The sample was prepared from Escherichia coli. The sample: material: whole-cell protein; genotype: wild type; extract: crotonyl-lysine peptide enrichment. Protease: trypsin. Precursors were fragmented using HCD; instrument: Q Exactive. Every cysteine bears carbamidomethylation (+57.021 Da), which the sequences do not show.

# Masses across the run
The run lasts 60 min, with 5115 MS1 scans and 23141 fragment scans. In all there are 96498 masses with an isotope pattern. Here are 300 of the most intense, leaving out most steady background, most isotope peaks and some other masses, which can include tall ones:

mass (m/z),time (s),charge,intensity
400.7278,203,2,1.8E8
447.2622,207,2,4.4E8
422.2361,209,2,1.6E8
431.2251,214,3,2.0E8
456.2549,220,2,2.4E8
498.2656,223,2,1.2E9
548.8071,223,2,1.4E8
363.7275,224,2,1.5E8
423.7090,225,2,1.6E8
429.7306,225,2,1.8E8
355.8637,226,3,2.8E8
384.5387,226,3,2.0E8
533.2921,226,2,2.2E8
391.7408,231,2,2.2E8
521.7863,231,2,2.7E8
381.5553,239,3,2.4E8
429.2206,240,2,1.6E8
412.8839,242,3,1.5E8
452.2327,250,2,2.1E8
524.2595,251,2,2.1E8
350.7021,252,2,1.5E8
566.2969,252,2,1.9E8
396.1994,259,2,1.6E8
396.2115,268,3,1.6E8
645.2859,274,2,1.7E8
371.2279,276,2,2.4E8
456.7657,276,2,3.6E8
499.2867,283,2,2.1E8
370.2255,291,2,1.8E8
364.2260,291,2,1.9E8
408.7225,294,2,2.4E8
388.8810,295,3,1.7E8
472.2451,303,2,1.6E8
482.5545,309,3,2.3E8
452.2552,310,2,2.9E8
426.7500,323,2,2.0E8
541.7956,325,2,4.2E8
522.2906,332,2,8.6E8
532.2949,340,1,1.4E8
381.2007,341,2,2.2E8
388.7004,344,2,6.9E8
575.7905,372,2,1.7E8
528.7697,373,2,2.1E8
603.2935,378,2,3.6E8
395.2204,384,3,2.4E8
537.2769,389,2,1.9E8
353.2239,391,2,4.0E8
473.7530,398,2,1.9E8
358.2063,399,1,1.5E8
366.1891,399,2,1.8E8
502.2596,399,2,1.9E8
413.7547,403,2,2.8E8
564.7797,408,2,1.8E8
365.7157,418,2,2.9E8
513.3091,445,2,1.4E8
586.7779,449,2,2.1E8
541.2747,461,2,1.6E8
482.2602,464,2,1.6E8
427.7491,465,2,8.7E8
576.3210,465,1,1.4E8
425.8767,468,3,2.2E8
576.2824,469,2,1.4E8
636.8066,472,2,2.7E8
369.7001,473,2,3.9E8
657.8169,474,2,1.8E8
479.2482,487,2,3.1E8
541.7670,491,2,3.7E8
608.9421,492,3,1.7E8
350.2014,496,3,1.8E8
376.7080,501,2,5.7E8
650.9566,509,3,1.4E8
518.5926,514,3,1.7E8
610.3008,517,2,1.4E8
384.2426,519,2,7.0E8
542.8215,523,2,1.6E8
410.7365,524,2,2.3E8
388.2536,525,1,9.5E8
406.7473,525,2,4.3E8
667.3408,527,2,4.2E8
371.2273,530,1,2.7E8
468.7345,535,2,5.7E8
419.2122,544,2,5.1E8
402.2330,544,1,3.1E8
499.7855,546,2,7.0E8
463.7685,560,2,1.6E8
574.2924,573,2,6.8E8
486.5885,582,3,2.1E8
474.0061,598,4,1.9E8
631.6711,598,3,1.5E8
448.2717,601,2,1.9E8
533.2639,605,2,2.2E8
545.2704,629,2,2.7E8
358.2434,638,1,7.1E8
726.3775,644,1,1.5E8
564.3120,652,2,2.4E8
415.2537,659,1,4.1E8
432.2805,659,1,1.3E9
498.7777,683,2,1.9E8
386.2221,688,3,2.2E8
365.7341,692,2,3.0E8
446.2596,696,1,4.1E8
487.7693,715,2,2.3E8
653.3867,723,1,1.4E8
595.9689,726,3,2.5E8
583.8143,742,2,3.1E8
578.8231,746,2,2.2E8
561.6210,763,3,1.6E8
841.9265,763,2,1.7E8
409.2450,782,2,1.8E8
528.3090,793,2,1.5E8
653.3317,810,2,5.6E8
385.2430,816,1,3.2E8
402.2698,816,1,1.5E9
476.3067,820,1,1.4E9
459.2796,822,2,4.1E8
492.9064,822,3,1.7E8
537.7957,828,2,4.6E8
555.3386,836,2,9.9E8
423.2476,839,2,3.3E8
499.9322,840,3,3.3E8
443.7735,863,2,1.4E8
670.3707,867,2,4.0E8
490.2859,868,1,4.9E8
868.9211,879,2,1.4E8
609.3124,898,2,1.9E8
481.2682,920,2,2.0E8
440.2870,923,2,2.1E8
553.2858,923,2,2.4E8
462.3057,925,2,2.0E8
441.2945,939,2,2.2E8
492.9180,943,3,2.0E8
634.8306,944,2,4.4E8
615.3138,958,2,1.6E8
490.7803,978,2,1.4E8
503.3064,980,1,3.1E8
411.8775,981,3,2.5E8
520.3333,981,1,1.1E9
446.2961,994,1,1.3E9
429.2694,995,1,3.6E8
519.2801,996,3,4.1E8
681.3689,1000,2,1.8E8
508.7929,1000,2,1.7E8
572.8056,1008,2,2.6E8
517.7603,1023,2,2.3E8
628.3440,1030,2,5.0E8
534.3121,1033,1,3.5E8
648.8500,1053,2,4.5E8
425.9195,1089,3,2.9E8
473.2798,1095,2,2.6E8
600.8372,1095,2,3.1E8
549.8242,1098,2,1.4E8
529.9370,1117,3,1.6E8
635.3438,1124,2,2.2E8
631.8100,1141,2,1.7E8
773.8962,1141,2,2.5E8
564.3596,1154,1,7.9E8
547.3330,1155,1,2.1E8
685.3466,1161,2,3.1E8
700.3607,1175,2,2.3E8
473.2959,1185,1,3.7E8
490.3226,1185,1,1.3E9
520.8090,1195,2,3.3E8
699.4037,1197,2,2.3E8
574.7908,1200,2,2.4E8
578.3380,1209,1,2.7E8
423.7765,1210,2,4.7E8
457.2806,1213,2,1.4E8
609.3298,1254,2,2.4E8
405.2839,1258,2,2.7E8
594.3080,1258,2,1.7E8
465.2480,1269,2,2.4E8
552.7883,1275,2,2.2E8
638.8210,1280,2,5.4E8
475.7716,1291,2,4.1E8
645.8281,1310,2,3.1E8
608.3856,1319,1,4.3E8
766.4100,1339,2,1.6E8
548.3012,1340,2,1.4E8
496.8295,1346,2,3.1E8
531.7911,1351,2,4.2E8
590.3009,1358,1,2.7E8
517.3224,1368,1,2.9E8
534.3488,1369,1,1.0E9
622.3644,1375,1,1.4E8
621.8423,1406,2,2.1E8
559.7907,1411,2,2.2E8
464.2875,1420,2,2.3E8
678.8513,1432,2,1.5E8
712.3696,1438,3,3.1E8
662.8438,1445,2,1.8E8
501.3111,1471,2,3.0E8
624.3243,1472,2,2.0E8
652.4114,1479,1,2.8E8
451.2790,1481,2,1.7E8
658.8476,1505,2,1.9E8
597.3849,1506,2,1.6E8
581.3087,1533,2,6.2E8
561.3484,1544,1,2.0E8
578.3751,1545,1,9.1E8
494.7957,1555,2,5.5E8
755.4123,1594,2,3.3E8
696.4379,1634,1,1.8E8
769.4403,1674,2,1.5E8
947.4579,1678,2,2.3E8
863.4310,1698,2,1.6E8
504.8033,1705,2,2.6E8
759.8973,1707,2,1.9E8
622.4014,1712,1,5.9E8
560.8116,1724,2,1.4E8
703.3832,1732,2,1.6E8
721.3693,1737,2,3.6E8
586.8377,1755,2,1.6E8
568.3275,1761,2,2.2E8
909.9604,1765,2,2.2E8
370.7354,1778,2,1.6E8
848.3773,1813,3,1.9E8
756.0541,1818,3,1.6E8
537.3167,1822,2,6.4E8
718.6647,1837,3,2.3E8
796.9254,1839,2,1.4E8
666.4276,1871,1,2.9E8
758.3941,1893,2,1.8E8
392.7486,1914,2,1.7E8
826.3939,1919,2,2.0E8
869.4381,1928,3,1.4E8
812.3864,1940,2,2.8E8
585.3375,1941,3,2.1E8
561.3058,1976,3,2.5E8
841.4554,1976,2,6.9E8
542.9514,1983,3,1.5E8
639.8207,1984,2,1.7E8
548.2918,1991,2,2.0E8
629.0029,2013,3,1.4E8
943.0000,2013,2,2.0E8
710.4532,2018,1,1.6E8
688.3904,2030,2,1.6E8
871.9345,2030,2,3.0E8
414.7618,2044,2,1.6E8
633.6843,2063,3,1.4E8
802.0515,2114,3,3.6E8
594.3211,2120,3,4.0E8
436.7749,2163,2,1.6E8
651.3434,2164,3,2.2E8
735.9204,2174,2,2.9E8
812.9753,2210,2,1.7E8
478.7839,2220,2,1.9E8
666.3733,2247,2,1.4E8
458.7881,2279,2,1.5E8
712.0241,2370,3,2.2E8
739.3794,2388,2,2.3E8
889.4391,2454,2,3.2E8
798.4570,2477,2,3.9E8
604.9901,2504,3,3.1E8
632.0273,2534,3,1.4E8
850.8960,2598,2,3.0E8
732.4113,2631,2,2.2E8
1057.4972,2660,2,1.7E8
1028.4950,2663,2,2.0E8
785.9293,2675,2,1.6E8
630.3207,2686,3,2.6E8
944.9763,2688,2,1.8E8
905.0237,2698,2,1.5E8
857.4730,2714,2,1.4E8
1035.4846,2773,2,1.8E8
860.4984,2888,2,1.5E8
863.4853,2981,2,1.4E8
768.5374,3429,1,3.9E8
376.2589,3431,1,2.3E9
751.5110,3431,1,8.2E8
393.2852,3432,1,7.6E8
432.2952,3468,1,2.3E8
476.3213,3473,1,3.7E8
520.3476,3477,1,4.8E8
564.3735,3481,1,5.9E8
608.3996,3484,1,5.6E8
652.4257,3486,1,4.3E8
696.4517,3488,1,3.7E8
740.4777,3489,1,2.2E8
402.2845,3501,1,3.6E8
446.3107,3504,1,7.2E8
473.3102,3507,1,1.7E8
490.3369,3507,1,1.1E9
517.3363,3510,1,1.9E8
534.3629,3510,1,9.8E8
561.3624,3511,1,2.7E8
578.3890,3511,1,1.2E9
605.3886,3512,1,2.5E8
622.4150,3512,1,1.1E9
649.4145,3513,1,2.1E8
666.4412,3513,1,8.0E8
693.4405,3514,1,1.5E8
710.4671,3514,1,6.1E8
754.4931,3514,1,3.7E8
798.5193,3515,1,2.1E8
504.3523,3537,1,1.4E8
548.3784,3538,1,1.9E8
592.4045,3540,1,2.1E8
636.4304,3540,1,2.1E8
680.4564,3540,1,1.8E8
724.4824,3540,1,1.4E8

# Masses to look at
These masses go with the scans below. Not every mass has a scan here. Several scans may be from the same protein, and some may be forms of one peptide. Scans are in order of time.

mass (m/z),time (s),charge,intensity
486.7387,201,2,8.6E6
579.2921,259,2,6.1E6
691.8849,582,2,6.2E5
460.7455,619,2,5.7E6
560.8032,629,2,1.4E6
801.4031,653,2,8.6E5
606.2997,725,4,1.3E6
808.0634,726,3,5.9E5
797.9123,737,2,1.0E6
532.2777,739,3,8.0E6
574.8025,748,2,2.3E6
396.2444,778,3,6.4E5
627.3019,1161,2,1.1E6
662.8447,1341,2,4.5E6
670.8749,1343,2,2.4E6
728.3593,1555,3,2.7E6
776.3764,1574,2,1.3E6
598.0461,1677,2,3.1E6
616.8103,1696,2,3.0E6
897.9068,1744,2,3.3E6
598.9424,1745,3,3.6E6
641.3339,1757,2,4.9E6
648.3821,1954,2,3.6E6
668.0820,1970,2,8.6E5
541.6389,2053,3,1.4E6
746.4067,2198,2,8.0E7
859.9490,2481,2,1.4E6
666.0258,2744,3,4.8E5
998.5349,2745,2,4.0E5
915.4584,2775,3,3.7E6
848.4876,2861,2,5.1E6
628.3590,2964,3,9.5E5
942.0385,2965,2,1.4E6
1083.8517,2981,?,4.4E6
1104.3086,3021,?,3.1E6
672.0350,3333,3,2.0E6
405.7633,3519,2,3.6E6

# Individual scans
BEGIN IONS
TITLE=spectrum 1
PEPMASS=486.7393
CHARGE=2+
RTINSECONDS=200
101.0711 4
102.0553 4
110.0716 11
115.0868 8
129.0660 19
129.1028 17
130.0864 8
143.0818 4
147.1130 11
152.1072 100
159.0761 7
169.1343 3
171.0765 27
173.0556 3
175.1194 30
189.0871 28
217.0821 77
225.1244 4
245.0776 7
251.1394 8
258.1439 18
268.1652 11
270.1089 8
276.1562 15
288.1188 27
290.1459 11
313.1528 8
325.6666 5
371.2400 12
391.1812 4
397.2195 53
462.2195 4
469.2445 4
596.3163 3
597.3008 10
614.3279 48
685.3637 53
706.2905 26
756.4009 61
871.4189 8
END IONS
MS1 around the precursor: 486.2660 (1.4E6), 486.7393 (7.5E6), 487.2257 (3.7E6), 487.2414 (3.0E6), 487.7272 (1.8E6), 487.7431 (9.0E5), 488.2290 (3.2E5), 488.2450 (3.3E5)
Interpretation: TDAAQK(+68.03)DR
How sure: 99%
Source protein: Chaperone SurA (surA, P0ABZ8)
Identified fragments:
| m/z | ion |
|---|---|
| 101.0711 | immonium Q |
| 115.0868 | int. AA-CO |
| 143.0818 | int. AA |
| 175.1194 | y1 |
| 189.0871 | a2 |
| 217.0821 | b2 |
| 270.1089 | b3-H2O |
| 288.1188 | b3 |
| 290.1459 | y2 |
| 469.2445 | y3-NH3 |
| 596.3163 | y4-H2O |
| 597.3008 | y4-NH3 |
| 614.3279 | y4 |
| 685.3637 | y5 |
| 756.4009 | y6 |

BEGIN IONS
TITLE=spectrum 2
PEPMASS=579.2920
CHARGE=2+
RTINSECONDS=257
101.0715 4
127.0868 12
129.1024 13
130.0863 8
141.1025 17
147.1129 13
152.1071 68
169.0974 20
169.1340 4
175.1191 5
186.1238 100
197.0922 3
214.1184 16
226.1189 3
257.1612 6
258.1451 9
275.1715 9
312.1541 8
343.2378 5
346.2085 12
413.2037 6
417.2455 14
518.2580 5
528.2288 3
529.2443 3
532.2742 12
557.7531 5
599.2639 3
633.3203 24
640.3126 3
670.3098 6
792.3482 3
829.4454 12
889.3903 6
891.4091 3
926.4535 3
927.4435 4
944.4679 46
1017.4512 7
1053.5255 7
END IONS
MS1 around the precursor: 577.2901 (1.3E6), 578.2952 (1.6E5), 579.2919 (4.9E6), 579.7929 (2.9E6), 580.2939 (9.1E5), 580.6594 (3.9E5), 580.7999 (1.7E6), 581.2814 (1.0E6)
Interpretation: NVDK(+68.03)TDAAQK
How sure: 99%
Source protein: Chaperone SurA (surA, P0ABZ8)
Identified fragments:
| m/z | ion |
|---|---|
| 101.0715 | immonium Q |
| 129.1024 | y1-H2O |
| 130.0863 | y1-NH3 |
| 147.1129 | y1 |
| 186.1238 | a2 |
| 197.0922 | b2-NH3 |
| 214.1184 | b2 |
| 257.1612 | y2-H2O |
| 258.1451 | y2-NH3 |
| 275.1715 | y2 |
| 312.1541 | int. DK(+68.03) |
| 346.2085 | y3 |
| 413.2037 | int. DK(+68.03)T |
| 417.2455 | y4 |
| 528.2288 | int. DK(+68.03)TD |
| 532.2742 | y5 |
| 633.3203 | y6 |
| 829.4454 | y7 |
| 926.4535 | y8-H2O |
| 927.4435 | y8-NH3 |
| 944.4679 | y8 |

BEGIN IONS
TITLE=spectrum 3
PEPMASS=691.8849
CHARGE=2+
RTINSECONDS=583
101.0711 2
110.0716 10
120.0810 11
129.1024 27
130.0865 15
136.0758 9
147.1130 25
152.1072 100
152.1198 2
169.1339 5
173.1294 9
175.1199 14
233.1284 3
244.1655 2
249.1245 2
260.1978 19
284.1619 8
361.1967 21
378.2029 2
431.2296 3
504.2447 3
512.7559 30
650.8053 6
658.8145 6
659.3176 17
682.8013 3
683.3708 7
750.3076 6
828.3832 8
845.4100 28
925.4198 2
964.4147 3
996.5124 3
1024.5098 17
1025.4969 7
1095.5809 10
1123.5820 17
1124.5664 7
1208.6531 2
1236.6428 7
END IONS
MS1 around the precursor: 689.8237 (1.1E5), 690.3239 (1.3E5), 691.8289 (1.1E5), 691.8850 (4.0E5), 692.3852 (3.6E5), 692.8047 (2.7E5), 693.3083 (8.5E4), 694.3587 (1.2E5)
Interpretation: RLEEEGNK(+68.03)VLK
How sure: 70%
Runners-up: another sequence or form - 30%
Source protein: Glutamate-pyruvate aminotransferase AlaA (alaA, P0A959), if the peptide is right
Identified fragments:
| m/z | ion |
|---|---|
| 129.1024 | y1-H2O |
| 130.0865 | y1-NH3 |
| 147.1130 | y1 |
| 260.1978 | y2 |
| 504.2447 | b8-NH3^2 |
| 512.7559 | b8^2 |
| 683.3708 | parent-NH3^2 |
| 828.3832 | b7 |
| 996.5124 | a8 |
| 1024.5098 | b8 |
| 1095.5809 | y9-H2O |
| 1123.5820 | b9 |
| 1208.6531 | y10-H2O |
| 1236.6428 | b10 |

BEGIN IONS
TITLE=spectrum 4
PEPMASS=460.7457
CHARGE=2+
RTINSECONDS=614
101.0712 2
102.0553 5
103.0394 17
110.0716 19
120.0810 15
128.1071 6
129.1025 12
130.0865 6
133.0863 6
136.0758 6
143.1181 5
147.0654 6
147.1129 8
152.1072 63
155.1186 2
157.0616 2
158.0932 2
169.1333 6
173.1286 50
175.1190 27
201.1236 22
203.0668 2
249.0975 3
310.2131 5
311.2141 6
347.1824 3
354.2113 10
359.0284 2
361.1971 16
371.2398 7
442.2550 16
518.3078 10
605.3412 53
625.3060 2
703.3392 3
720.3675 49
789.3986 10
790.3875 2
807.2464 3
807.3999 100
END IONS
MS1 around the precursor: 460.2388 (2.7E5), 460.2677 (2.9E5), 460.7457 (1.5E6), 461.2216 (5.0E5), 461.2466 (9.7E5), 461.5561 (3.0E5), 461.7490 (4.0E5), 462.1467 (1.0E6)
Interpretation: ISDSFK(+68.03)R
How sure: 99%
Source protein: Inorganic triphosphatase (ygiF, P30871)
Identified fragments:
| m/z | ion |
|---|---|
| 120.0810 | immonium F |
| 158.0932 | y1-NH3 |
| 173.1286 | a2 |
| 175.1190 | y1 |
| 201.1236 | b2 |
| 203.0668 | int. SD |
| 354.2113 | y2-NH3 |
| 371.2398 | y2 |
| 518.3078 | y3 |
| 605.3412 | y4 |
| 703.3392 | y5-NH3 |
| 720.3675 | y5 |
| 807.3999 | y6 |

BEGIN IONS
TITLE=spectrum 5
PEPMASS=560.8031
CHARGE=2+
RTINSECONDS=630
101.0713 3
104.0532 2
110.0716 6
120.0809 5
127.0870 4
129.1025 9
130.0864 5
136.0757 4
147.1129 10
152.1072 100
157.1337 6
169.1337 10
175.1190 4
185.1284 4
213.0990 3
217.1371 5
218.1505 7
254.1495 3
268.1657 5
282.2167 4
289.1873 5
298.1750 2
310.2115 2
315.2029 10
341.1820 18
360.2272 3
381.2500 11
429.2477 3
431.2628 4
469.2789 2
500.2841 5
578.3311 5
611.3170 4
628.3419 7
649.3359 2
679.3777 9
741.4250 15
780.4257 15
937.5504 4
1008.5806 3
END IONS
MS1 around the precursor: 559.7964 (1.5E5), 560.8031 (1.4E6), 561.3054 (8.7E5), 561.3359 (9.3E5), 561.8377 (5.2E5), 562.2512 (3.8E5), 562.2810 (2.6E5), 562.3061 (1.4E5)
Interpretation: SGK(+68.03)TTFAAAAK
How sure: 99%
Source protein: Chaperone SurA (surA, P0ABZ8)
Identified fragments:
| m/z | ion |
|---|---|
| 120.0809 | immonium F |
| 129.1025 | y1-H2O |
| 130.0864 | y1-NH3 |
| 147.1129 | y1 |
| 218.1505 | y2 |
| 289.1873 | y3 |
| 341.1820 | b3 |
| 360.2272 | y4 |
| 431.2628 | y5 |
| 578.3311 | y6 |
| 679.3777 | y7 |
| 780.4257 | y8 |

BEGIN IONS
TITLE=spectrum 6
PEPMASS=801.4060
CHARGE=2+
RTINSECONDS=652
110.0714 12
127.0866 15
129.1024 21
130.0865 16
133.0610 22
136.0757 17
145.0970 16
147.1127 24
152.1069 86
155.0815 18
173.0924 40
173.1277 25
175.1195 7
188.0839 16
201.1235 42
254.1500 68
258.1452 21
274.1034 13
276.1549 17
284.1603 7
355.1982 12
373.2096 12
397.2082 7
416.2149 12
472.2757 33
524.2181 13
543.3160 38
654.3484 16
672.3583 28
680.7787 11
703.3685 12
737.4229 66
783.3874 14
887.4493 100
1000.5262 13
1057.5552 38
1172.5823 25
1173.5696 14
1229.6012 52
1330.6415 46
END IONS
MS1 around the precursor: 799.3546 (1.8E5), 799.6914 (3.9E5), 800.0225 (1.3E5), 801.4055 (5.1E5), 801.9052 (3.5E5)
Interpretation: ATVTGDGLSQEAK(+68.03)EK
How sure: 99%
Source protein: Potassium binding protein Kbp (kbp, P0ADE6)
Identified fragments:
| m/z | ion |
|---|---|
| 129.1024 | y1-H2O |
| 130.0865 | y1-NH3 |
| 145.0970 | a2 |
| 147.1127 | y1 |
| 155.0815 | b2-H2O |
| 173.0924 | b2 |
| 173.1277 | int. TV-CO |
| 201.1235 | int. TV |
| 254.1500 | b3-H2O |
| 258.1452 | y2-H2O |
| 274.1034 | int. TGD |
| 276.1549 | y2 |
| 355.1982 | b4-H2O |
| 373.2096 | b4 |
| 397.2082 | int. EAK(+68.03) |
| 472.2757 | y3 |
| 543.3160 | y4 |
| 654.3484 | y5-H2O |
| 672.3583 | y5 |
| 783.3874 | y6-NH3 |
| 887.4493 | y7 |
| 1000.5262 | y8 |
| 1057.5552 | y9 |
| 1172.5823 | y10 |
| 1229.6012 | y11 |
| 1330.6415 | y12 |

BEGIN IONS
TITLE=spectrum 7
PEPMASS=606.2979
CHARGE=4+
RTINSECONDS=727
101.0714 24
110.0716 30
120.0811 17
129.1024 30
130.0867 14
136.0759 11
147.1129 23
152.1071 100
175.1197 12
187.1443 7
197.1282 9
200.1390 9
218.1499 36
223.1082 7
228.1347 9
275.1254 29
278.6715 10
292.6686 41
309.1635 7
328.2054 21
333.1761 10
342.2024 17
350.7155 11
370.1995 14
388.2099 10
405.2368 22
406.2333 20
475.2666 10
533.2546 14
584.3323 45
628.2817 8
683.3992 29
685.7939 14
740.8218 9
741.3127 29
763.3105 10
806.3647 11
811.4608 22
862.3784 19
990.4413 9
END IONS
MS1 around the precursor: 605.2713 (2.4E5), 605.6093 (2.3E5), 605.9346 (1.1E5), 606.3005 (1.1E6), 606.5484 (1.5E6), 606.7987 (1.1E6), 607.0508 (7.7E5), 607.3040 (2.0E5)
Interpretation: HHLK(+68.03)VQIQDAGHQVDDAEDAK
How sure: 99%
Source protein: Transcriptional regulatory protein PhoP (phoP, Q8X738)
Identified fragments:
| m/z | ion |
|---|---|
| 101.0714 | immonium Q |
| 110.0716 | immonium H |
| 129.1024 | y1-H2O |
| 130.0867 | y1-NH3 |
| 147.1129 | y1 |
| 200.1390 | y2-H2O |
| 218.1499 | y2 |
| 228.1347 | int. VQ |
| 275.1254 | b2 |
| 292.6686 | b4^2 |
| 333.1761 | y3 |
| 342.2024 | b5^2 |
| 370.1995 | b3-H2O |
| 388.2099 | b3 |
| 406.2333 | b6^2 |
| 533.2546 | y5 |
| 584.3323 | b4 |
| 628.2817 | y12^2 |
| 683.3992 | b5 |
| 685.7939 | y13^2 |
| 740.8218 | y14-H2O^2 |
| 741.3127 | y14-NH3^2 |
| 763.3105 | y7 |
| 806.3647 | y15^2 |
| 811.4608 | b6 |
| 862.3784 | y8 |
| 990.4413 | y9 |

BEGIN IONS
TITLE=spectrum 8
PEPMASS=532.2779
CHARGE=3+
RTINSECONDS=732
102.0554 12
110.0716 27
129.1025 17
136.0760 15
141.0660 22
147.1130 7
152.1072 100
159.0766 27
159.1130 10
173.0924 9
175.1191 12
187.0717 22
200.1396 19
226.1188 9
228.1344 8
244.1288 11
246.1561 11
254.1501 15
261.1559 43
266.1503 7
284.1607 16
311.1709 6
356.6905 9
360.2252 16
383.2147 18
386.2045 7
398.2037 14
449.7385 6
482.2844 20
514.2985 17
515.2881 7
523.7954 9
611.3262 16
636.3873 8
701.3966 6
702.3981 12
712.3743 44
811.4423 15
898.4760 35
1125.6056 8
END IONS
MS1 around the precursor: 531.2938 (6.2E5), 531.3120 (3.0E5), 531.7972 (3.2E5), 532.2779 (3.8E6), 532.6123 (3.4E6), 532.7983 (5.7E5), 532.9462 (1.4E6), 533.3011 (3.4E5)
Interpretation: GESK(+68.03)NISVTEVHAR
How sure: 99%
Source protein: Chaperone SurA (surA, P0ABZ8)
Identified fragments:
| m/z | ion |
|---|---|
| 102.0554 | immonium E |
| 110.0716 | immonium H |
| 159.0766 | a2 |
| 175.1191 | y1 |
| 187.0717 | b2 |
| 246.1561 | y2 |
| 356.6905 | y6^2 |
| 383.2147 | y3 |
| 398.2037 | int. SK(+68.03)N |
| 449.7385 | y8^2 |
| 482.2844 | y4 |
| 611.3262 | y5 |
| 712.3743 | y6 |
| 811.4423 | y7 |
| 898.4760 | y8 |
| 1125.6056 | y10 |

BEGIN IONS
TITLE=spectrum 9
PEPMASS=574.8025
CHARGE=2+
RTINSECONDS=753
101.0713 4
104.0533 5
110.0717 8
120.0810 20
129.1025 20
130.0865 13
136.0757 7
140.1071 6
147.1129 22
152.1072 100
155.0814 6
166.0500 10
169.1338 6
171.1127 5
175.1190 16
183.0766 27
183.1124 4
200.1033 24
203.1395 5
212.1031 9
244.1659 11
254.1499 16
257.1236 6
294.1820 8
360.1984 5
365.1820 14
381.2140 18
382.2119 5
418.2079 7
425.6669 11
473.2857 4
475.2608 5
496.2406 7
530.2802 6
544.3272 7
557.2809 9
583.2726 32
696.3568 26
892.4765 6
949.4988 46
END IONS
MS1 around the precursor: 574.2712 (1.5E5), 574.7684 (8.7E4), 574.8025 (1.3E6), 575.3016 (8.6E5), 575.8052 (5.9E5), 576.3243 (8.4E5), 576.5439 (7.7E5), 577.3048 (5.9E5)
Interpretation: AQGK(+68.03)ISDSFK
How sure: 99%
Source protein: Inorganic triphosphatase (ygiF, P30871)
Identified fragments:
| m/z | ion |
|---|---|
| 101.0713 | immonium Q |
| 120.0810 | immonium F |
| 129.1025 | y1-H2O |
| 130.0865 | y1-NH3 |
| 147.1129 | y1 |
| 183.0766 | b2-NH3 |
| 200.1033 | b2 |
| 254.1499 | int. GK(+68.03) |
| 257.1236 | b3 |
| 294.1820 | y2 |
| 381.2140 | y3 |
| 382.2119 | int. QGK(+68.03) |
| 496.2406 | y4 |
| 530.2802 | y9-H2O^2 |
| 583.2726 | y5 |
| 696.3568 | y6 |
| 892.4765 | y7 |
| 949.4988 | y8 |

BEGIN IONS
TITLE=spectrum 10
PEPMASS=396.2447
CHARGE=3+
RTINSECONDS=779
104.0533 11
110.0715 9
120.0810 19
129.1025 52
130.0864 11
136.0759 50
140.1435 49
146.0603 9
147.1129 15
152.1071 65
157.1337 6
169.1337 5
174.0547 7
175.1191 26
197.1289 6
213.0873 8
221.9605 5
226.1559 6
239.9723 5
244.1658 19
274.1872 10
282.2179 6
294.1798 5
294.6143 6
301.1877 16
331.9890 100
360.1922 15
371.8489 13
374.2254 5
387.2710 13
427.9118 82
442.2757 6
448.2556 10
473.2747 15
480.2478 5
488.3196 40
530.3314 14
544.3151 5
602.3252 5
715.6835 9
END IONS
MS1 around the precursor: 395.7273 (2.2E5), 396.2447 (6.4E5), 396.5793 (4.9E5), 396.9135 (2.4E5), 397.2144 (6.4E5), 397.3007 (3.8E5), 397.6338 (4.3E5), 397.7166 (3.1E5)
Interpretation: YK(+68.03)LALGTKPK
How sure: 95%
Source protein: Protein NrfC (nrfC, P0AAK8)
Identified fragments:
| m/z | ion |
|---|---|
| 129.1025 | y1-H2O |
| 130.0864 | y1-NH3 |
| 136.0759 | immonium Y |
| 147.1129 | y1 |
| 226.1559 | y2-H2O |
| 244.1658 | y2 |
| 360.1922 | b2 |
| 473.2747 | b3 |
| 530.3314 | y5 |
| 544.3151 | b4 |

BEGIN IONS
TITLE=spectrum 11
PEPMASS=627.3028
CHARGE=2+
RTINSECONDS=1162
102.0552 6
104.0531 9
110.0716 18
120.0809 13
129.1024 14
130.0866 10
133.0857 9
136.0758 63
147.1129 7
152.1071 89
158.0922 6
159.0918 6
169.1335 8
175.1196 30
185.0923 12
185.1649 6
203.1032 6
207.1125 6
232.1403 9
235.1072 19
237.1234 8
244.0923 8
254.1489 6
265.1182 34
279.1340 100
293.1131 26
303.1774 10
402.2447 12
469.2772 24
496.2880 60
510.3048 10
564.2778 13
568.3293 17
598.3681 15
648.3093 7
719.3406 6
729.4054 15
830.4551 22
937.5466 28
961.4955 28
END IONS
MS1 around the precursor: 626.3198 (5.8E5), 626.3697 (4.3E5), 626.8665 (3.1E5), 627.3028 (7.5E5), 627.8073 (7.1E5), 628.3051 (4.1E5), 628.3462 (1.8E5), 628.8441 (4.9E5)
Interpretation: YEMTMK(+68.03)VAGR
How sure: 99%
Source protein: Inorganic triphosphatase (ygiF, P30871)
Identified fragments:
| m/z | ion |
|---|---|
| 102.0552 | immonium E |
| 104.0531 | immonium M |
| 136.0758 | immonium Y |
| 158.0922 | y1-NH3 |
| 175.1196 | y1 |
| 232.1403 | y2 |
| 265.1182 | a2 |
| 293.1131 | b2 |
| 303.1774 | y3 |
| 402.2447 | y4 |
| 598.3681 | y5 |
| 729.4054 | y6 |
| 830.4551 | y7 |
| 961.4955 | y8 |

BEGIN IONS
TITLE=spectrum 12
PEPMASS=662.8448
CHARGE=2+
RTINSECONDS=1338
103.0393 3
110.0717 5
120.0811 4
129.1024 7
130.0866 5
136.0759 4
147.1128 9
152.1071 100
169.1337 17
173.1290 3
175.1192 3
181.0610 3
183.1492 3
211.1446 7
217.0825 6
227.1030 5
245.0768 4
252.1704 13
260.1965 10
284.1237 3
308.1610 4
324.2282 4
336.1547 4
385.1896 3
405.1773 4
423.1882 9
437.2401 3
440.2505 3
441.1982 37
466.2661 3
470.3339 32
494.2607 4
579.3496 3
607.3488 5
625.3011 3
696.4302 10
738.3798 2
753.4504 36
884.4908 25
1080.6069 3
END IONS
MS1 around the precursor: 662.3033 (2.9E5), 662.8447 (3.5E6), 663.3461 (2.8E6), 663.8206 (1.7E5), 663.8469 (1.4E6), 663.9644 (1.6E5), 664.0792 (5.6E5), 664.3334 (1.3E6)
Interpretation: DEK(+68.03)MGPEPIIK
How sure: 99%
Source protein: Fumarate reductase subunit C (frdC, P0A8Q2)
Identified fragments:
| m/z | ion |
|---|---|
| 129.1024 | y1-H2O |
| 130.0866 | y1-NH3 |
| 147.1128 | y1 |
| 183.1492 | int. PI-CO |
| 211.1446 | int. PI |
| 217.0825 | a2 |
| 227.1030 | int. PE |
| 245.0768 | b2 |
| 260.1965 | y2 |
| 284.1237 | int. GPE |
| 324.2282 | int. PII |
| 385.1896 | int. K(+68.03)MG |
| 423.1882 | b3-H2O |
| 437.2401 | int. PEPI |
| 441.1982 | b3 |
| 470.3339 | y4 |
| 696.4302 | y6 |
| 753.4504 | y7 |
| 884.4908 | y8 |
| 1080.6069 | y9 |

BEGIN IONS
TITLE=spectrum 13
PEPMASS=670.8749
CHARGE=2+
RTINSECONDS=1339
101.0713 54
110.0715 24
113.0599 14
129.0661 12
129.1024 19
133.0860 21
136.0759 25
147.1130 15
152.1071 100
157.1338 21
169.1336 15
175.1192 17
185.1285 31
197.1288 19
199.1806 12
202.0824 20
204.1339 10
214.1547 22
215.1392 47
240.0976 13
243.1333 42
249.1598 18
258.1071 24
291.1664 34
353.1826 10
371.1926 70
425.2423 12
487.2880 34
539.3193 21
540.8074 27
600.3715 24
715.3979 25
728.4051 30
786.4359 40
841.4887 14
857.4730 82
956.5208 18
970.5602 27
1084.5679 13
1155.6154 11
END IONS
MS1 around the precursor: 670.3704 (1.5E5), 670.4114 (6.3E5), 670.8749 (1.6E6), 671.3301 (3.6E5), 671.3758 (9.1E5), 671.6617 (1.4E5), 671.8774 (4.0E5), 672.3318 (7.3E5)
Interpretation: LEQIAADIK(+68.03)SGK
How sure: 99%
Source protein: Chaperone SurA (surA, P0ABZ8)
Identified fragments:
| m/z | ion |
|---|---|
| 101.0713 | immonium Q |
| 129.1024 | y1-H2O |
| 147.1130 | y1 |
| 157.1338 | int. IA-CO |
| 185.1285 | int. IA |
| 204.1339 | y2 |
| 215.1392 | a2 |
| 240.0976 | int. EQ-H2O |
| 243.1333 | b2 |
| 258.1071 | int. EQ |
| 291.1664 | y3 |
| 353.1826 | b3-H2O |
| 371.1926 | b3 |
| 425.2423 | int. DIK(+68.03) |
| 487.2880 | y4 |
| 540.8074 | y10-H2O^2 |
| 600.3715 | y5 |
| 715.3979 | y6 |
| 786.4359 | y7 |
| 857.4730 | y8 |
| 970.5602 | y9 |

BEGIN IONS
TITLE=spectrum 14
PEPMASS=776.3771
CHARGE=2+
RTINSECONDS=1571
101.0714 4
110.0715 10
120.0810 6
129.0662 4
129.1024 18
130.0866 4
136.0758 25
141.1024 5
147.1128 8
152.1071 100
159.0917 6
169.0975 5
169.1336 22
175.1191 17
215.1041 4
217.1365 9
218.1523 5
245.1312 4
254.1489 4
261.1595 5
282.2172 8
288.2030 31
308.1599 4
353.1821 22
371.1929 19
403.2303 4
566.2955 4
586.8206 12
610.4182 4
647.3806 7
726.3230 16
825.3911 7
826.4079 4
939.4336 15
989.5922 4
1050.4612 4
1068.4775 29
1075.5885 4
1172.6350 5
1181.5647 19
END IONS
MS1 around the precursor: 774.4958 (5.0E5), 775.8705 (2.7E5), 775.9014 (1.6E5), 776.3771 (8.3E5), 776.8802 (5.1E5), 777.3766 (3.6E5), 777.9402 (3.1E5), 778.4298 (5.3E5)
Interpretation: SSK(+68.03)LENVCYDIR
How sure: 99%
Source protein: Glutamate-pyruvate aminotransferase AlaA (alaA, P0A959)
Identified fragments:
| m/z | ion |
|---|---|
| 136.0758 | immonium Y |
| 175.1191 | y1 |
| 288.2030 | y2 |
| 353.1821 | b3-H2O |
| 371.1929 | b3 |
| 403.2303 | y3 |
| 566.2955 | y4 |
| 726.3230 | y5 |
| 825.3911 | y6 |
| 939.4336 | y7 |
| 1050.4612 | y8-H2O |
| 1068.4775 | y8 |
| 1181.5647 | y9 |

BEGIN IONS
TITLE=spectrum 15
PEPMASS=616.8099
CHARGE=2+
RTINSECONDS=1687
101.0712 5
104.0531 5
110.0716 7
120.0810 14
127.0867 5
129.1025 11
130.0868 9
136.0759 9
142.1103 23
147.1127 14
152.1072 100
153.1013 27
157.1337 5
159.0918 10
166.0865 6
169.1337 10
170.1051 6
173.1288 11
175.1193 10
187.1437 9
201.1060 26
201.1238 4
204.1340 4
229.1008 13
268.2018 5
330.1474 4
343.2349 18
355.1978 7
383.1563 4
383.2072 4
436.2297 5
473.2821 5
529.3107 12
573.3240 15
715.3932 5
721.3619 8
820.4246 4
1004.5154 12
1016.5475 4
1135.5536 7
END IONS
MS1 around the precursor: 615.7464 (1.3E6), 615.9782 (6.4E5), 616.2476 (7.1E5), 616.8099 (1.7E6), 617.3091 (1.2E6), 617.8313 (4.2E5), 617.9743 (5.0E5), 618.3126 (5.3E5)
Interpretation: PMTSTWWK(+68.03)K
How sure: 90%
Source protein: Fumarate reductase subunit C (frdC, P0A8Q2)
Identified fragments:
| m/z | ion |
|---|---|
| 104.0531 | immonium M |
| 129.1025 | y1-H2O |
| 130.0868 | y1-NH3 |
| 147.1127 | y1 |
| 159.0918 | immonium W |
| 201.1060 | a2 |
| 229.1008 | b2 |
| 330.1474 | b3 |
| 343.2349 | y2 |
| 529.3107 | y3 |
| 715.3932 | y4 |
| 1004.5154 | y7 |
| 1135.5536 | y8 |

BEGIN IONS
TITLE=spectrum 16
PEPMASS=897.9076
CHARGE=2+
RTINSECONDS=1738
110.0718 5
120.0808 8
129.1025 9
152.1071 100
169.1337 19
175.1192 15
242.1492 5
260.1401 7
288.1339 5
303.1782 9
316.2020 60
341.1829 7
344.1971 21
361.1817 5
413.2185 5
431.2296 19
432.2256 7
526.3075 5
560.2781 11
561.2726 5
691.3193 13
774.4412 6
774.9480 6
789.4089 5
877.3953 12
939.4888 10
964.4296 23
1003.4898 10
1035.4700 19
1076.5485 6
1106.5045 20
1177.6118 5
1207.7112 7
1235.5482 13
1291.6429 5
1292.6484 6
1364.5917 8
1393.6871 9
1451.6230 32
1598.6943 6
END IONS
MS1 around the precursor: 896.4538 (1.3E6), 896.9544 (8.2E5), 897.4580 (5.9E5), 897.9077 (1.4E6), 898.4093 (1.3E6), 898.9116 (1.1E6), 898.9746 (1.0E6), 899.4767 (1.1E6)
Interpretation: K(+68.03)FSEEAASWMQEQR
How sure: 99%
Source protein: Chaperone SurA (surA, P0ABZ8)
Identified fragments:
| m/z | ion |
|---|---|
| 120.0808 | immonium F |
| 169.1337 | a1 |
| 175.1192 | y1 |
| 303.1782 | y2 |
| 316.2020 | a2 |
| 344.1971 | b2 |
| 413.2185 | b3-H2O |
| 431.2296 | b3 |
| 432.2256 | y3 |
| 560.2781 | b4 |
| 691.3193 | y5 |
| 877.3953 | y6 |
| 964.4296 | y7 |
| 1035.4700 | y8 |
| 1106.5045 | y9 |
| 1235.5482 | b10 |
| 1364.5917 | y11 |
| 1451.6230 | y12 |
| 1598.6943 | y13 |

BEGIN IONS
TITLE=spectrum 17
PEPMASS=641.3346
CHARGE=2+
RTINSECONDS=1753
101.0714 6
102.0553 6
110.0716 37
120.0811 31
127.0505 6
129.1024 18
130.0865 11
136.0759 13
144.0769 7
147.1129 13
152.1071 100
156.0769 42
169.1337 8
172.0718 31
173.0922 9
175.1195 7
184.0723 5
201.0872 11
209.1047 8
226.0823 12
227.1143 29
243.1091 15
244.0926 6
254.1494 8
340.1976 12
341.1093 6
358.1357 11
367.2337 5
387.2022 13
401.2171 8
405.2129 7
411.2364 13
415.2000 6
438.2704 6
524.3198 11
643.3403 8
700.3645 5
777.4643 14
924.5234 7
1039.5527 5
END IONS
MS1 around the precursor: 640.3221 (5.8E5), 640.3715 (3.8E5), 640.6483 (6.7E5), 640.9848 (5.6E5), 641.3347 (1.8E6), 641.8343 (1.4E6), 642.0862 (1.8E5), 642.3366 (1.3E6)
Interpretation: NGADFGK(+68.03)LAIAH
How sure: 90%
Source protein: Chaperone SurA (surA, P0ABZ8)
Identified fragments:
| m/z | ion |
|---|---|
| 110.0716 | immonium H |
| 120.0811 | immonium F |
| 144.0769 | a2 |
| 156.0769 | y1 |
| 172.0718 | b2 |
| 209.1047 | y2-H2O |
| 226.0823 | b3-NH3 |
| 227.1143 | y2 |
| 243.1091 | b3 |
| 244.0926 | int. GAD |
| 254.1494 | int. GK(+68.03) |
| 340.1976 | y3 |
| 341.1093 | b4-NH3 |
| 358.1357 | b4 |
| 367.2337 | int. GK(+68.03)L |
| 401.2171 | int. FGK(+68.03) |
| 411.2364 | y4 |
| 438.2704 | int. GK(+68.03)LA |
| 524.3198 | y5 |
| 777.4643 | y7 |
| 924.5234 | y8 |
| 1039.5527 | y9 |

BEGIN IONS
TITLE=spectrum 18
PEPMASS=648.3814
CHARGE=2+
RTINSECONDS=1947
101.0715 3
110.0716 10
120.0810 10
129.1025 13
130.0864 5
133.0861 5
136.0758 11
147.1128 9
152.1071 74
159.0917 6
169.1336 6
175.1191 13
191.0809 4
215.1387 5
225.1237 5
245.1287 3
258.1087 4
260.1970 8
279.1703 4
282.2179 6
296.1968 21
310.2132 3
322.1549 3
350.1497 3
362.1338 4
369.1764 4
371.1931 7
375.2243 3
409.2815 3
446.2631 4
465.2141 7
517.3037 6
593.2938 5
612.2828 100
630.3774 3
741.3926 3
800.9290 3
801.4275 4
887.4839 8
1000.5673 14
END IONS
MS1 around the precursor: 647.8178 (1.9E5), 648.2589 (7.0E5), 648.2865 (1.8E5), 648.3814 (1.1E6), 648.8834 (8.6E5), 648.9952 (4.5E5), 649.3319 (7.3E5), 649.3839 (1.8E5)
Interpretation: VK(+68.03)LEQIAADIK
How sure: 99%
Source protein: Chaperone SurA (surA, P0ABZ8)
Identified fragments:
| m/z | ion |
|---|---|
| 101.0715 | immonium Q |
| 129.1025 | y1-H2O |
| 130.0864 | y1-NH3 |
| 147.1128 | y1 |
| 258.1087 | int. AAD |
| 260.1970 | y2 |
| 279.1703 | b2-NH3 |
| 296.1968 | b2 |
| 371.1931 | int. LEQ |
| 375.2243 | y3 |
| 409.2815 | b3 |
| 446.2631 | y4 |
| 517.3037 | y5 |
| 630.3774 | y6 |
| 887.4839 | y8 |
| 1000.5673 | y9 |

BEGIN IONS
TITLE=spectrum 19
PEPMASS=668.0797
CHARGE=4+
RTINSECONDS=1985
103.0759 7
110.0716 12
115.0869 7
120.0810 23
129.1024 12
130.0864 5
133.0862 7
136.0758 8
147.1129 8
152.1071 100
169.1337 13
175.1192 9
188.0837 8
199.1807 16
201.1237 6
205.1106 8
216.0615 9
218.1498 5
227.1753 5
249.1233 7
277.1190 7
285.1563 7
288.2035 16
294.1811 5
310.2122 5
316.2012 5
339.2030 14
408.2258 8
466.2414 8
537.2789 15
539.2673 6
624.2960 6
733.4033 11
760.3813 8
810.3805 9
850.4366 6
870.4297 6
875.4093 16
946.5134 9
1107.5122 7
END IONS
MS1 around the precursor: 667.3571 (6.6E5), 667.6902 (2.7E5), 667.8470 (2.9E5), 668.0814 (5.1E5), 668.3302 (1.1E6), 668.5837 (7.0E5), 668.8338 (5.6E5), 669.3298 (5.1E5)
Interpretation: AAK(+68.03)FSDEIGGHLMSGHIMTTAEVAK
How sure: 60%
Runners-up: another sequence or form - 40%
Source protein: Riboflavin synthase (ribC, P0AFU8), if the peptide is right
Identified fragments:
| m/z | ion |
|---|---|
| 110.0716 | immonium H |
| 115.0869 | a2 |
| 120.0810 | immonium F |
| 129.1024 | y1-H2O |
| 130.0864 | y1-NH3 |
| 147.1129 | y1 |
| 201.1237 | y2-NH3 |
| 218.1498 | y2 |
| 339.2030 | b3 |
| 850.4366 | y8 |
| 870.4297 | y17^2 |

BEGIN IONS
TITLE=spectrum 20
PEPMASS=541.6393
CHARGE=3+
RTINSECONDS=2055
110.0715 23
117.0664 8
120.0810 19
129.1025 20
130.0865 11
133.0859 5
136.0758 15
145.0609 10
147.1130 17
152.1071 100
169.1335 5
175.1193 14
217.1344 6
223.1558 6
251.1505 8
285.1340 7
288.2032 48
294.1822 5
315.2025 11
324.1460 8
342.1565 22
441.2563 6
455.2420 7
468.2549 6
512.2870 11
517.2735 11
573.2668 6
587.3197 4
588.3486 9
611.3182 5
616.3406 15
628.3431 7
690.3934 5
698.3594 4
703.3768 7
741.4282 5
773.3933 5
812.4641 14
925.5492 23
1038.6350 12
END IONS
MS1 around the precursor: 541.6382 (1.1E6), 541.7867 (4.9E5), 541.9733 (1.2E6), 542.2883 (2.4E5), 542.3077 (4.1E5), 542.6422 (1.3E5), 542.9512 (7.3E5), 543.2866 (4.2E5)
Interpretation: SGVGFHILK(+68.03)VNDLR
How sure: 99%
Source protein: Chaperone SurA (surA, P0ABZ8)
Identified fragments:
| m/z | ion |
|---|---|
| 110.0715 | immonium H |
| 117.0664 | a2 |
| 120.0810 | immonium F |
| 145.0609 | b2 |
| 175.1193 | y1 |
| 223.1558 | int. HI-CO |
| 251.1505 | int. HI |
| 285.1340 | int. FH |
| 288.2032 | y2 |
| 342.1565 | int. GFH |
| 455.2420 | int. GFHI |
| 517.2735 | y4 |
| 588.3486 | y9^2 |
| 616.3406 | y5 |
| 690.3934 | y11^2 |
| 698.3594 | b7 |
| 812.4641 | y6 |
| 925.5492 | y7 |
| 1038.6350 | y8 |

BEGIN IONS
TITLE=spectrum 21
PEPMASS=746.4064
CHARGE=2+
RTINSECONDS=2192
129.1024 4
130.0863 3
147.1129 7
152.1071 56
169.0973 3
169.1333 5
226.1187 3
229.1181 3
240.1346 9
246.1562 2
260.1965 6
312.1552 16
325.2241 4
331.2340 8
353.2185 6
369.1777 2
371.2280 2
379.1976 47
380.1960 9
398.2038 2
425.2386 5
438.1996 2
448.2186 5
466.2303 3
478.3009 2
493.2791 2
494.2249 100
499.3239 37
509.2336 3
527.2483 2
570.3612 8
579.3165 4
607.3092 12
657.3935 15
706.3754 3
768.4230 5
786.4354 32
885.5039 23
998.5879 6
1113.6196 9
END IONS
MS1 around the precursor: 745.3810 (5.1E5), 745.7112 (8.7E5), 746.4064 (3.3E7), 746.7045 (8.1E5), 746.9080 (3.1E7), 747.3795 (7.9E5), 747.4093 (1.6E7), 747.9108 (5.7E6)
Interpretation: unidentified

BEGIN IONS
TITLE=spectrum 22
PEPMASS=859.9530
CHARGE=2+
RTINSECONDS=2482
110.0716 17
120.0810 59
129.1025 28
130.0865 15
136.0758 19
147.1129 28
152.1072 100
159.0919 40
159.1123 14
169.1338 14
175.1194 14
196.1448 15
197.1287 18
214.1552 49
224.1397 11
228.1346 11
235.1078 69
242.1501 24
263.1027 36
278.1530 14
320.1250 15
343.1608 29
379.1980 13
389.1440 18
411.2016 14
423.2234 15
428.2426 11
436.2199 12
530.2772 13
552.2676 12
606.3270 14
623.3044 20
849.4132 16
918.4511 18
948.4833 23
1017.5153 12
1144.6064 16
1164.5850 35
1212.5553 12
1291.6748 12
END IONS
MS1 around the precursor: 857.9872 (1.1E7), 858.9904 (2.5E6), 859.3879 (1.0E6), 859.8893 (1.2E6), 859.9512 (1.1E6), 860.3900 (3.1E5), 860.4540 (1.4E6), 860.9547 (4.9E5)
Interpretation: QIWFK(+68.03)VQDSQLMK
How sure: 99%
Source protein: Riboflavin synthase (ribC, P0AFU8)
Identified fragments:
| m/z | ion |
|---|---|
| 120.0810 | immonium F |
| 129.1025 | y1-H2O |
| 130.0865 | y1-NH3 |
| 147.1129 | y1 |
| 159.0919 | immonium W |
| 214.1552 | a2 |
| 224.1397 | b2-H2O |
| 242.1501 | b2 |
| 278.1530 | y2 |
| 343.1608 | int. VQD |
| 411.2016 | b3-NH3 |
| 530.2772 | int. WFK(+68.03) |
| 606.3270 | y5 |
| 849.4132 | y7 |
| 948.4833 | y8 |
| 1144.6064 | y9 |
| 1291.6748 | y10 |

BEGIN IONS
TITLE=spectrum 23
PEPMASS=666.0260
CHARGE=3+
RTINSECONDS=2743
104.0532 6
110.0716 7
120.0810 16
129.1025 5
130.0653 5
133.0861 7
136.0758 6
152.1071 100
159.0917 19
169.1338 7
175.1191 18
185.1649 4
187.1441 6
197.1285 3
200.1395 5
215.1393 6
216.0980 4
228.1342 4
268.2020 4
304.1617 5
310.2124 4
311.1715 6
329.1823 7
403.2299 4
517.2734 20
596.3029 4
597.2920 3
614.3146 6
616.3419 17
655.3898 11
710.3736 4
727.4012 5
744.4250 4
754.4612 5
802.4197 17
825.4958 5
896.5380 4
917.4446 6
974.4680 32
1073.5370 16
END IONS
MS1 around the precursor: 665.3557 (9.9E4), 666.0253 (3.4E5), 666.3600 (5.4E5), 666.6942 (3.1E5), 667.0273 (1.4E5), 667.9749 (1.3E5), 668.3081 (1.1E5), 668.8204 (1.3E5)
Interpretation: ITNLGDLK(+68.03)VGDWVNVER
How sure: 90%
Source protein: Riboflavin synthase (ribC, P0AFU8)
Identified fragments:
| m/z | ion |
|---|---|
| 159.0917 | immonium W |
| 175.1191 | y1 |
| 187.1441 | a2 |
| 197.1285 | b2-H2O |
| 200.1395 | int. NL-CO |
| 215.1393 | b2 |
| 216.0980 | int. TN |
| 228.1342 | int. NL |
| 304.1617 | y2 |
| 310.2124 | int. LK(+68.03) |
| 311.1715 | b3-H2O |
| 329.1823 | b3 |
| 403.2299 | y3 |
| 517.2734 | y4 |
| 596.3029 | b6-H2O |
| 597.2920 | b6-NH3 |
| 614.3146 | b6 |
| 616.3419 | y5 |
| 710.3736 | b7-NH3 |
| 727.4012 | b7 |
| 802.4197 | y6 |
| 917.4446 | y7 |
| 974.4680 | y8 |
| 1073.5370 | y9 |

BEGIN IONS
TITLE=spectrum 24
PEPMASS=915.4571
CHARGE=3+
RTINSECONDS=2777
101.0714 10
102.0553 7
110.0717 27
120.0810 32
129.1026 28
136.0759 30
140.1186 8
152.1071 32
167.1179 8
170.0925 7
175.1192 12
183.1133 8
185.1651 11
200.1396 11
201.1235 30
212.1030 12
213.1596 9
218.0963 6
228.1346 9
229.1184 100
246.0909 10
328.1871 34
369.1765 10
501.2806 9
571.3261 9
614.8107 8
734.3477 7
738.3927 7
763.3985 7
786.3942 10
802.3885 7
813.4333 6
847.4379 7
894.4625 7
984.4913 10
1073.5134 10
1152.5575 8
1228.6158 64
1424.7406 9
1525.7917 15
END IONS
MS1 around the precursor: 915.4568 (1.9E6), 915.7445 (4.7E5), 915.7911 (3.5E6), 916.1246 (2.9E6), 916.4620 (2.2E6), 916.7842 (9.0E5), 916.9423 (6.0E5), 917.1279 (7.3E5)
Interpretation: VEVLSAGADDYVTK(+68.03)PFHIEEVMAR
How sure: 99%
Source protein: Transcriptional regulatory protein PhoP (phoP, Q8X738)
Identified fragments:
| m/z | ion |
|---|---|
| 102.0553 | immonium E |
| 110.0717 | immonium H |
| 120.0810 | immonium F |
| 136.0759 | immonium Y |
| 175.1192 | y1 |
| 185.1651 | int. VL-CO |
| 201.1235 | a2 |
| 213.1596 | int. VL |
| 229.1184 | b2 |
| 328.1871 | b3 |
| 614.8107 | y10^2 |
| 734.3477 | y6 |
| 763.3985 | y12^2 |
| 847.4379 | y7 |
| 894.4625 | y14^2 |
| 984.4913 | y8 |
| 1073.5134 | y18^2 |
| 1152.5575 | y20^2 |
| 1228.6158 | y10 |
| 1424.7406 | y11 |
| 1525.7917 | y12 |

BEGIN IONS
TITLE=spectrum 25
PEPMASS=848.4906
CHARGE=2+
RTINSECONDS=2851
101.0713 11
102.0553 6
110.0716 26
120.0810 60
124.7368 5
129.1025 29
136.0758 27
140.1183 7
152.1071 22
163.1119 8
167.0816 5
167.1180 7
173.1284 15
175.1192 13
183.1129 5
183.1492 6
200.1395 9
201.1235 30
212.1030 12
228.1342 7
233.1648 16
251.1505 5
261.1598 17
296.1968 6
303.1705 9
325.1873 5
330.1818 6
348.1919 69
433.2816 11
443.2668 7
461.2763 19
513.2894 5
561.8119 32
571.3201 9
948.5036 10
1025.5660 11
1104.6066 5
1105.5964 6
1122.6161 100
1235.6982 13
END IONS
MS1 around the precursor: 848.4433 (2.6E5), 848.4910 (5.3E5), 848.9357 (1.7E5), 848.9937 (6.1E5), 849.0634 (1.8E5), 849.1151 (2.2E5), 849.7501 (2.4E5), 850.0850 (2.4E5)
Interpretation: SIFILPPSK(+68.03)IELDR
How sure: 90%
Source protein: Guanylate kinase (gmk, Q8XD88)
Identified fragments:
| m/z | ion |
|---|---|
| 102.0553 | immonium E |
| 120.0810 | immonium F |
| 173.1284 | a2 |
| 175.1192 | y1 |
| 183.1129 | b2-H2O |
| 201.1235 | b2 |
| 233.1648 | int. IF-CO |
| 261.1598 | int. IF |
| 330.1818 | b3-H2O |
| 348.1919 | b3 |
| 433.2816 | a4 |
| 443.2668 | b4-H2O |
| 461.2763 | b4 |
| 513.2894 | y8^2 |
| 561.8119 | y9^2 |
| 1025.5660 | y8 |
| 1104.6066 | y9-H2O |
| 1105.5964 | y9-NH3 |
| 1122.6161 | y9 |
| 1235.6982 | y10 |

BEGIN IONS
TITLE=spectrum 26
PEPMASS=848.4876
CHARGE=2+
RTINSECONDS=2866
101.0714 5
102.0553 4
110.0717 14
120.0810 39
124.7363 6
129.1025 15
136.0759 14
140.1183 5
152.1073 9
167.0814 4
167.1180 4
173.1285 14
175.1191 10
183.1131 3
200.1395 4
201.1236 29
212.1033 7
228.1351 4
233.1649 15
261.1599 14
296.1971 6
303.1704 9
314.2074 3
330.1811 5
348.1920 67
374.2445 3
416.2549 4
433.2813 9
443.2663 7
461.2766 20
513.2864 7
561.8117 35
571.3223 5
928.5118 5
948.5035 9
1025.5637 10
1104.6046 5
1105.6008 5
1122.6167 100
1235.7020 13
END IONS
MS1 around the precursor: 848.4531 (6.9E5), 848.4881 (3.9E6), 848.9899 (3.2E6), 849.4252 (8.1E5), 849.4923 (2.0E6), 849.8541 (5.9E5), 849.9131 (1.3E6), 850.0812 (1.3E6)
Same precursor as scan 25 and at about the same time. The peaks in common include scan 25's b3, b4, y1, y8, y8^2, y9, y9^2 and y10.
Interpretation: SIFILPPSK(+68.03)IELDR
How sure: 99%
Source protein: Guanylate kinase (gmk, Q8XD88)
Identified fragments:
| m/z | ion |
|---|---|
| 102.0553 | immonium E |
| 120.0810 | immonium F |
| 173.1285 | a2 |
| 175.1191 | y1 |
| 183.1131 | b2-H2O |
| 201.1236 | b2 |
| 233.1649 | int. IF-CO |
| 261.1599 | int. IF |
| 330.1811 | b3-H2O |
| 348.1920 | b3 |
| 374.2445 | int. IFI |
| 433.2813 | a4 |
| 443.2663 | b4-H2O |
| 461.2766 | b4 |
| 513.2864 | y8^2 |
| 561.8117 | y9^2 |
| 928.5118 | y7 |
| 1025.5637 | y8 |
| 1104.6046 | y9-H2O |
| 1105.6008 | y9-H2O 13C |
| 1122.6167 | y9 |
| 1235.7020 | y10 |

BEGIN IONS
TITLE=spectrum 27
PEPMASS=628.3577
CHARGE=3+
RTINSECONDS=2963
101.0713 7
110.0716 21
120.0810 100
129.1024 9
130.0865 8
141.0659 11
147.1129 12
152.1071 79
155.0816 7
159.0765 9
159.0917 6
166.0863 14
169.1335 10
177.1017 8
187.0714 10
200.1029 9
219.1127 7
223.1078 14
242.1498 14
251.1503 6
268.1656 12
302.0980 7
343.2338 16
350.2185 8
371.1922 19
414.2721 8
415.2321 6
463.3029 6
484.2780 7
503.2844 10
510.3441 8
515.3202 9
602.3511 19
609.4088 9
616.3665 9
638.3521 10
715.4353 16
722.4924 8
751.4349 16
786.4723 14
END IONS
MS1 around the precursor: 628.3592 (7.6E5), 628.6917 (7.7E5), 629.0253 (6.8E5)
Interpretation: IQELPGIFAQALSTAK(+68.03)K
How sure: 99%
Source protein: Chaperone SurA (surA, P0ABZ8)
Identified fragments:
| m/z | ion |
|---|---|
| 101.0713 | immonium Q |
| 120.0810 | immonium F |
| 129.1024 | y1-H2O |
| 130.0865 | y1-NH3 |
| 147.1129 | y1 |
| 155.0816 | int. PG |
| 200.1029 | int. AQ |
| 219.1127 | int. FA |
| 242.1498 | b2 |
| 268.1656 | int. AK(+68.03) |
| 343.2338 | y2 |
| 371.1922 | b3 |
| 414.2721 | y3 |
| 415.2321 | int. PGIF |
| 484.2780 | b4 |
| 515.3202 | y4 |
| 602.3511 | y5 |
| 638.3521 | b6 |
| 715.4353 | y6 |
| 751.4349 | b7 |
| 786.4723 | y7 |

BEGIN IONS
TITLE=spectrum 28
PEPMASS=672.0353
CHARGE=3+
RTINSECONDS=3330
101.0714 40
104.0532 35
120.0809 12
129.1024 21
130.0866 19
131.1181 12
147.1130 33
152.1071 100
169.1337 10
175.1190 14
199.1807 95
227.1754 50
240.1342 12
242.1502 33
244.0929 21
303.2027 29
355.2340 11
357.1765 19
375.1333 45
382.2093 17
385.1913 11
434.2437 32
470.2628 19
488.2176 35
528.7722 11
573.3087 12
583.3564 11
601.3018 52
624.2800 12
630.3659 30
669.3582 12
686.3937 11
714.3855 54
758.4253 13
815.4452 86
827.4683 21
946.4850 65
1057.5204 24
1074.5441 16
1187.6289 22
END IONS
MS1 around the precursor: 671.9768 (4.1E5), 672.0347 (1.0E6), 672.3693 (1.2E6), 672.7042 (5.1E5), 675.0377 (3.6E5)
Interpretation: LIMDQIILQMGQK(+68.03)MGVK
How sure: 99%
Source protein: Chaperone SurA (surA, P0ABZ8)
Identified fragments:
| m/z | ion |
|---|---|
| 101.0714 | immonium Q |
| 104.0532 | immonium M |
| 129.1024 | y1-H2O |
| 130.0866 | y1-NH3 |
| 147.1130 | y1 |
| 152.1071 | y3^2 |
| 199.1807 | a2 |
| 227.1754 | b2 |
| 242.1502 | int. QI |
| 244.0929 | int. DQ |
| 303.2027 | y3 |
| 355.2340 | int. QII |
| 357.1765 | int. DQI |
| 375.1333 | int. MDQ |
| 382.2093 | int. GQK(+68.03) |
| 385.1913 | int. K(+68.03)MG |
| 434.2437 | y4 |
| 470.2628 | int. DQII |
| 488.2176 | int. IMDQ |
| 573.3087 | a5 |
| 601.3018 | b5 |
| 630.3659 | y5 |
| 686.3937 | a6 |
| 714.3855 | b6 |
| 758.4253 | y6 |
| 815.4452 | y7 |
| 827.4683 | b7 |
| 946.4850 | y8 |
| 1057.5204 | y9-NH3 |
| 1074.5441 | y9 |
| 1187.6289 | y10 |

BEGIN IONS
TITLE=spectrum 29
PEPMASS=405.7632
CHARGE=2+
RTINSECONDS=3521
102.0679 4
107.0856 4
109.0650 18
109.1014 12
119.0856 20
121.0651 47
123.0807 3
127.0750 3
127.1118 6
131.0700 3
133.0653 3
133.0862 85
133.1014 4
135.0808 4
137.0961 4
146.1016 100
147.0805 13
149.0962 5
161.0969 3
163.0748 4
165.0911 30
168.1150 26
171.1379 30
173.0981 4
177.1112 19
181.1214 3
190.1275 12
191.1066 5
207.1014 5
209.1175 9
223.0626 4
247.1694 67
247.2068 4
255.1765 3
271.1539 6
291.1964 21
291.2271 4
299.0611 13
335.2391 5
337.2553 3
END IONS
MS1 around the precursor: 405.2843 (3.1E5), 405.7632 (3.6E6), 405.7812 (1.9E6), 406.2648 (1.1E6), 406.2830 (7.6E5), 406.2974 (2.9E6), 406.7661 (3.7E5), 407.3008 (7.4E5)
Interpretation: not identified

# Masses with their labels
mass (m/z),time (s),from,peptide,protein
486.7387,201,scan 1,TDAAQK(+68.03)DR,surA
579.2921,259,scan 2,NVDK(+68.03)TDAAQK,surA
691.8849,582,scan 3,RLEEEGNK(+68.03)VLK (uncertain),"alaA, if the peptide is right"
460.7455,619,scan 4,ISDSFK(+68.03)R,ygiF
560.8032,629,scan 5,SGK(+68.03)TTFAAAAK,surA
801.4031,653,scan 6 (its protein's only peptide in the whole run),ATVTGDGLSQEAK(+68.03)EK,kbp (rests on one peptide)
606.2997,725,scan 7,HHLK(+68.03)VQIQDAGHQVDDAEDAK,phoP
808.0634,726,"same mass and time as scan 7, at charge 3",HHLK(+68.03)VQIQDAGHQVDDAEDAK,phoP
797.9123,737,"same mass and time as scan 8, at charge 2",GESK(+68.03)NISVTEVHAR,surA
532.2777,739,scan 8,GESK(+68.03)NISVTEVHAR,surA
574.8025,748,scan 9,AQGK(+68.03)ISDSFK,ygiF
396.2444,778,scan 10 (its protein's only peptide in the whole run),YK(+68.03)LALGTKPK,nrfC (rests on one peptide)
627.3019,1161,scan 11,YEMTMK(+68.03)VAGR,ygiF
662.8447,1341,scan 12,DEK(+68.03)MGPEPIIK,frdC
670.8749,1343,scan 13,LEQIAADIK(+68.03)SGK,surA
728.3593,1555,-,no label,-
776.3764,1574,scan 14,SSK(+68.03)LENVCYDIR,alaA
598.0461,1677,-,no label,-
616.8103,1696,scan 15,PMTSTWWK(+68.03)K,frdC
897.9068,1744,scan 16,K(+68.03)FSEEAASWMQEQR,surA
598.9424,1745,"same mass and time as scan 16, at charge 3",K(+68.03)FSEEAASWMQEQR,surA
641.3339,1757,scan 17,NGADFGK(+68.03)LAIAH,surA
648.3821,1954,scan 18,VK(+68.03)LEQIAADIK,surA
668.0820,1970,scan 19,AAK(+68.03)FSDEIGGHLMSGHIMTTAEVAK (uncertain),"ribC, if the peptide is right"
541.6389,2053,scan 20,SGVGFHILK(+68.03)VNDLR,surA
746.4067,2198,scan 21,no label,-
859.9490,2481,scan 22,QIWFK(+68.03)VQDSQLMK,ribC
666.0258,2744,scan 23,ITNLGDLK(+68.03)VGDWVNVER,ribC
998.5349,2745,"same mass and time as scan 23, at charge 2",ITNLGDLK(+68.03)VGDWVNVER,ribC
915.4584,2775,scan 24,VEVLSAGADDYVTK(+68.03)PFHIEEVMAR,phoP
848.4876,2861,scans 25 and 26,SIFILPPSK(+68.03)IELDR,gmk
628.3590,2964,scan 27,IQELPGIFAQALSTAK(+68.03)K,surA
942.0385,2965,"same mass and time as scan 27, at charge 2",IQELPGIFAQALSTAK(+68.03)K,surA
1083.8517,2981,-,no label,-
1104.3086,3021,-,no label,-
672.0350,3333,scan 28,LIMDQIILQMGQK(+68.03)MGVK,surA
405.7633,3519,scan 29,no label,-

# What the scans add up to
- Scans 1, 2, 5, 8, 13, 16, 17, 18, 20, 27 and 28: 11 peptides of Chaperone SurA (surA, P0ABZ8). These scans cover residues 74-90, 208-219, 236-252, 261-288, 305-326, 385-396 and 405-418 of its 428 residues.
- Scans 4, 9 and 11: 3 peptides of Inorganic triphosphatase (ygiF, P30871). These scans cover residues 64-73 and 330-340 of its 433 residues.
- Scans 7 and 24: 2 peptides of Transcriptional regulatory protein PhoP (phoP, Q8X738). These scans cover residues 14-34 and 88-111 of its 223 residues.
- Scans 12 and 15: 2 peptides of Fumarate reductase subunit C (frdC, P0A8Q2). These scans cover residues 11-19 and 101-111 of its 131 residues.
- Scans 22 and 23: 2 peptides of Riboflavin synthase (ribC, P0AFU8). These scans cover residues 70-86 and 120-132 of its 213 residues. Scan 19 may belong here too.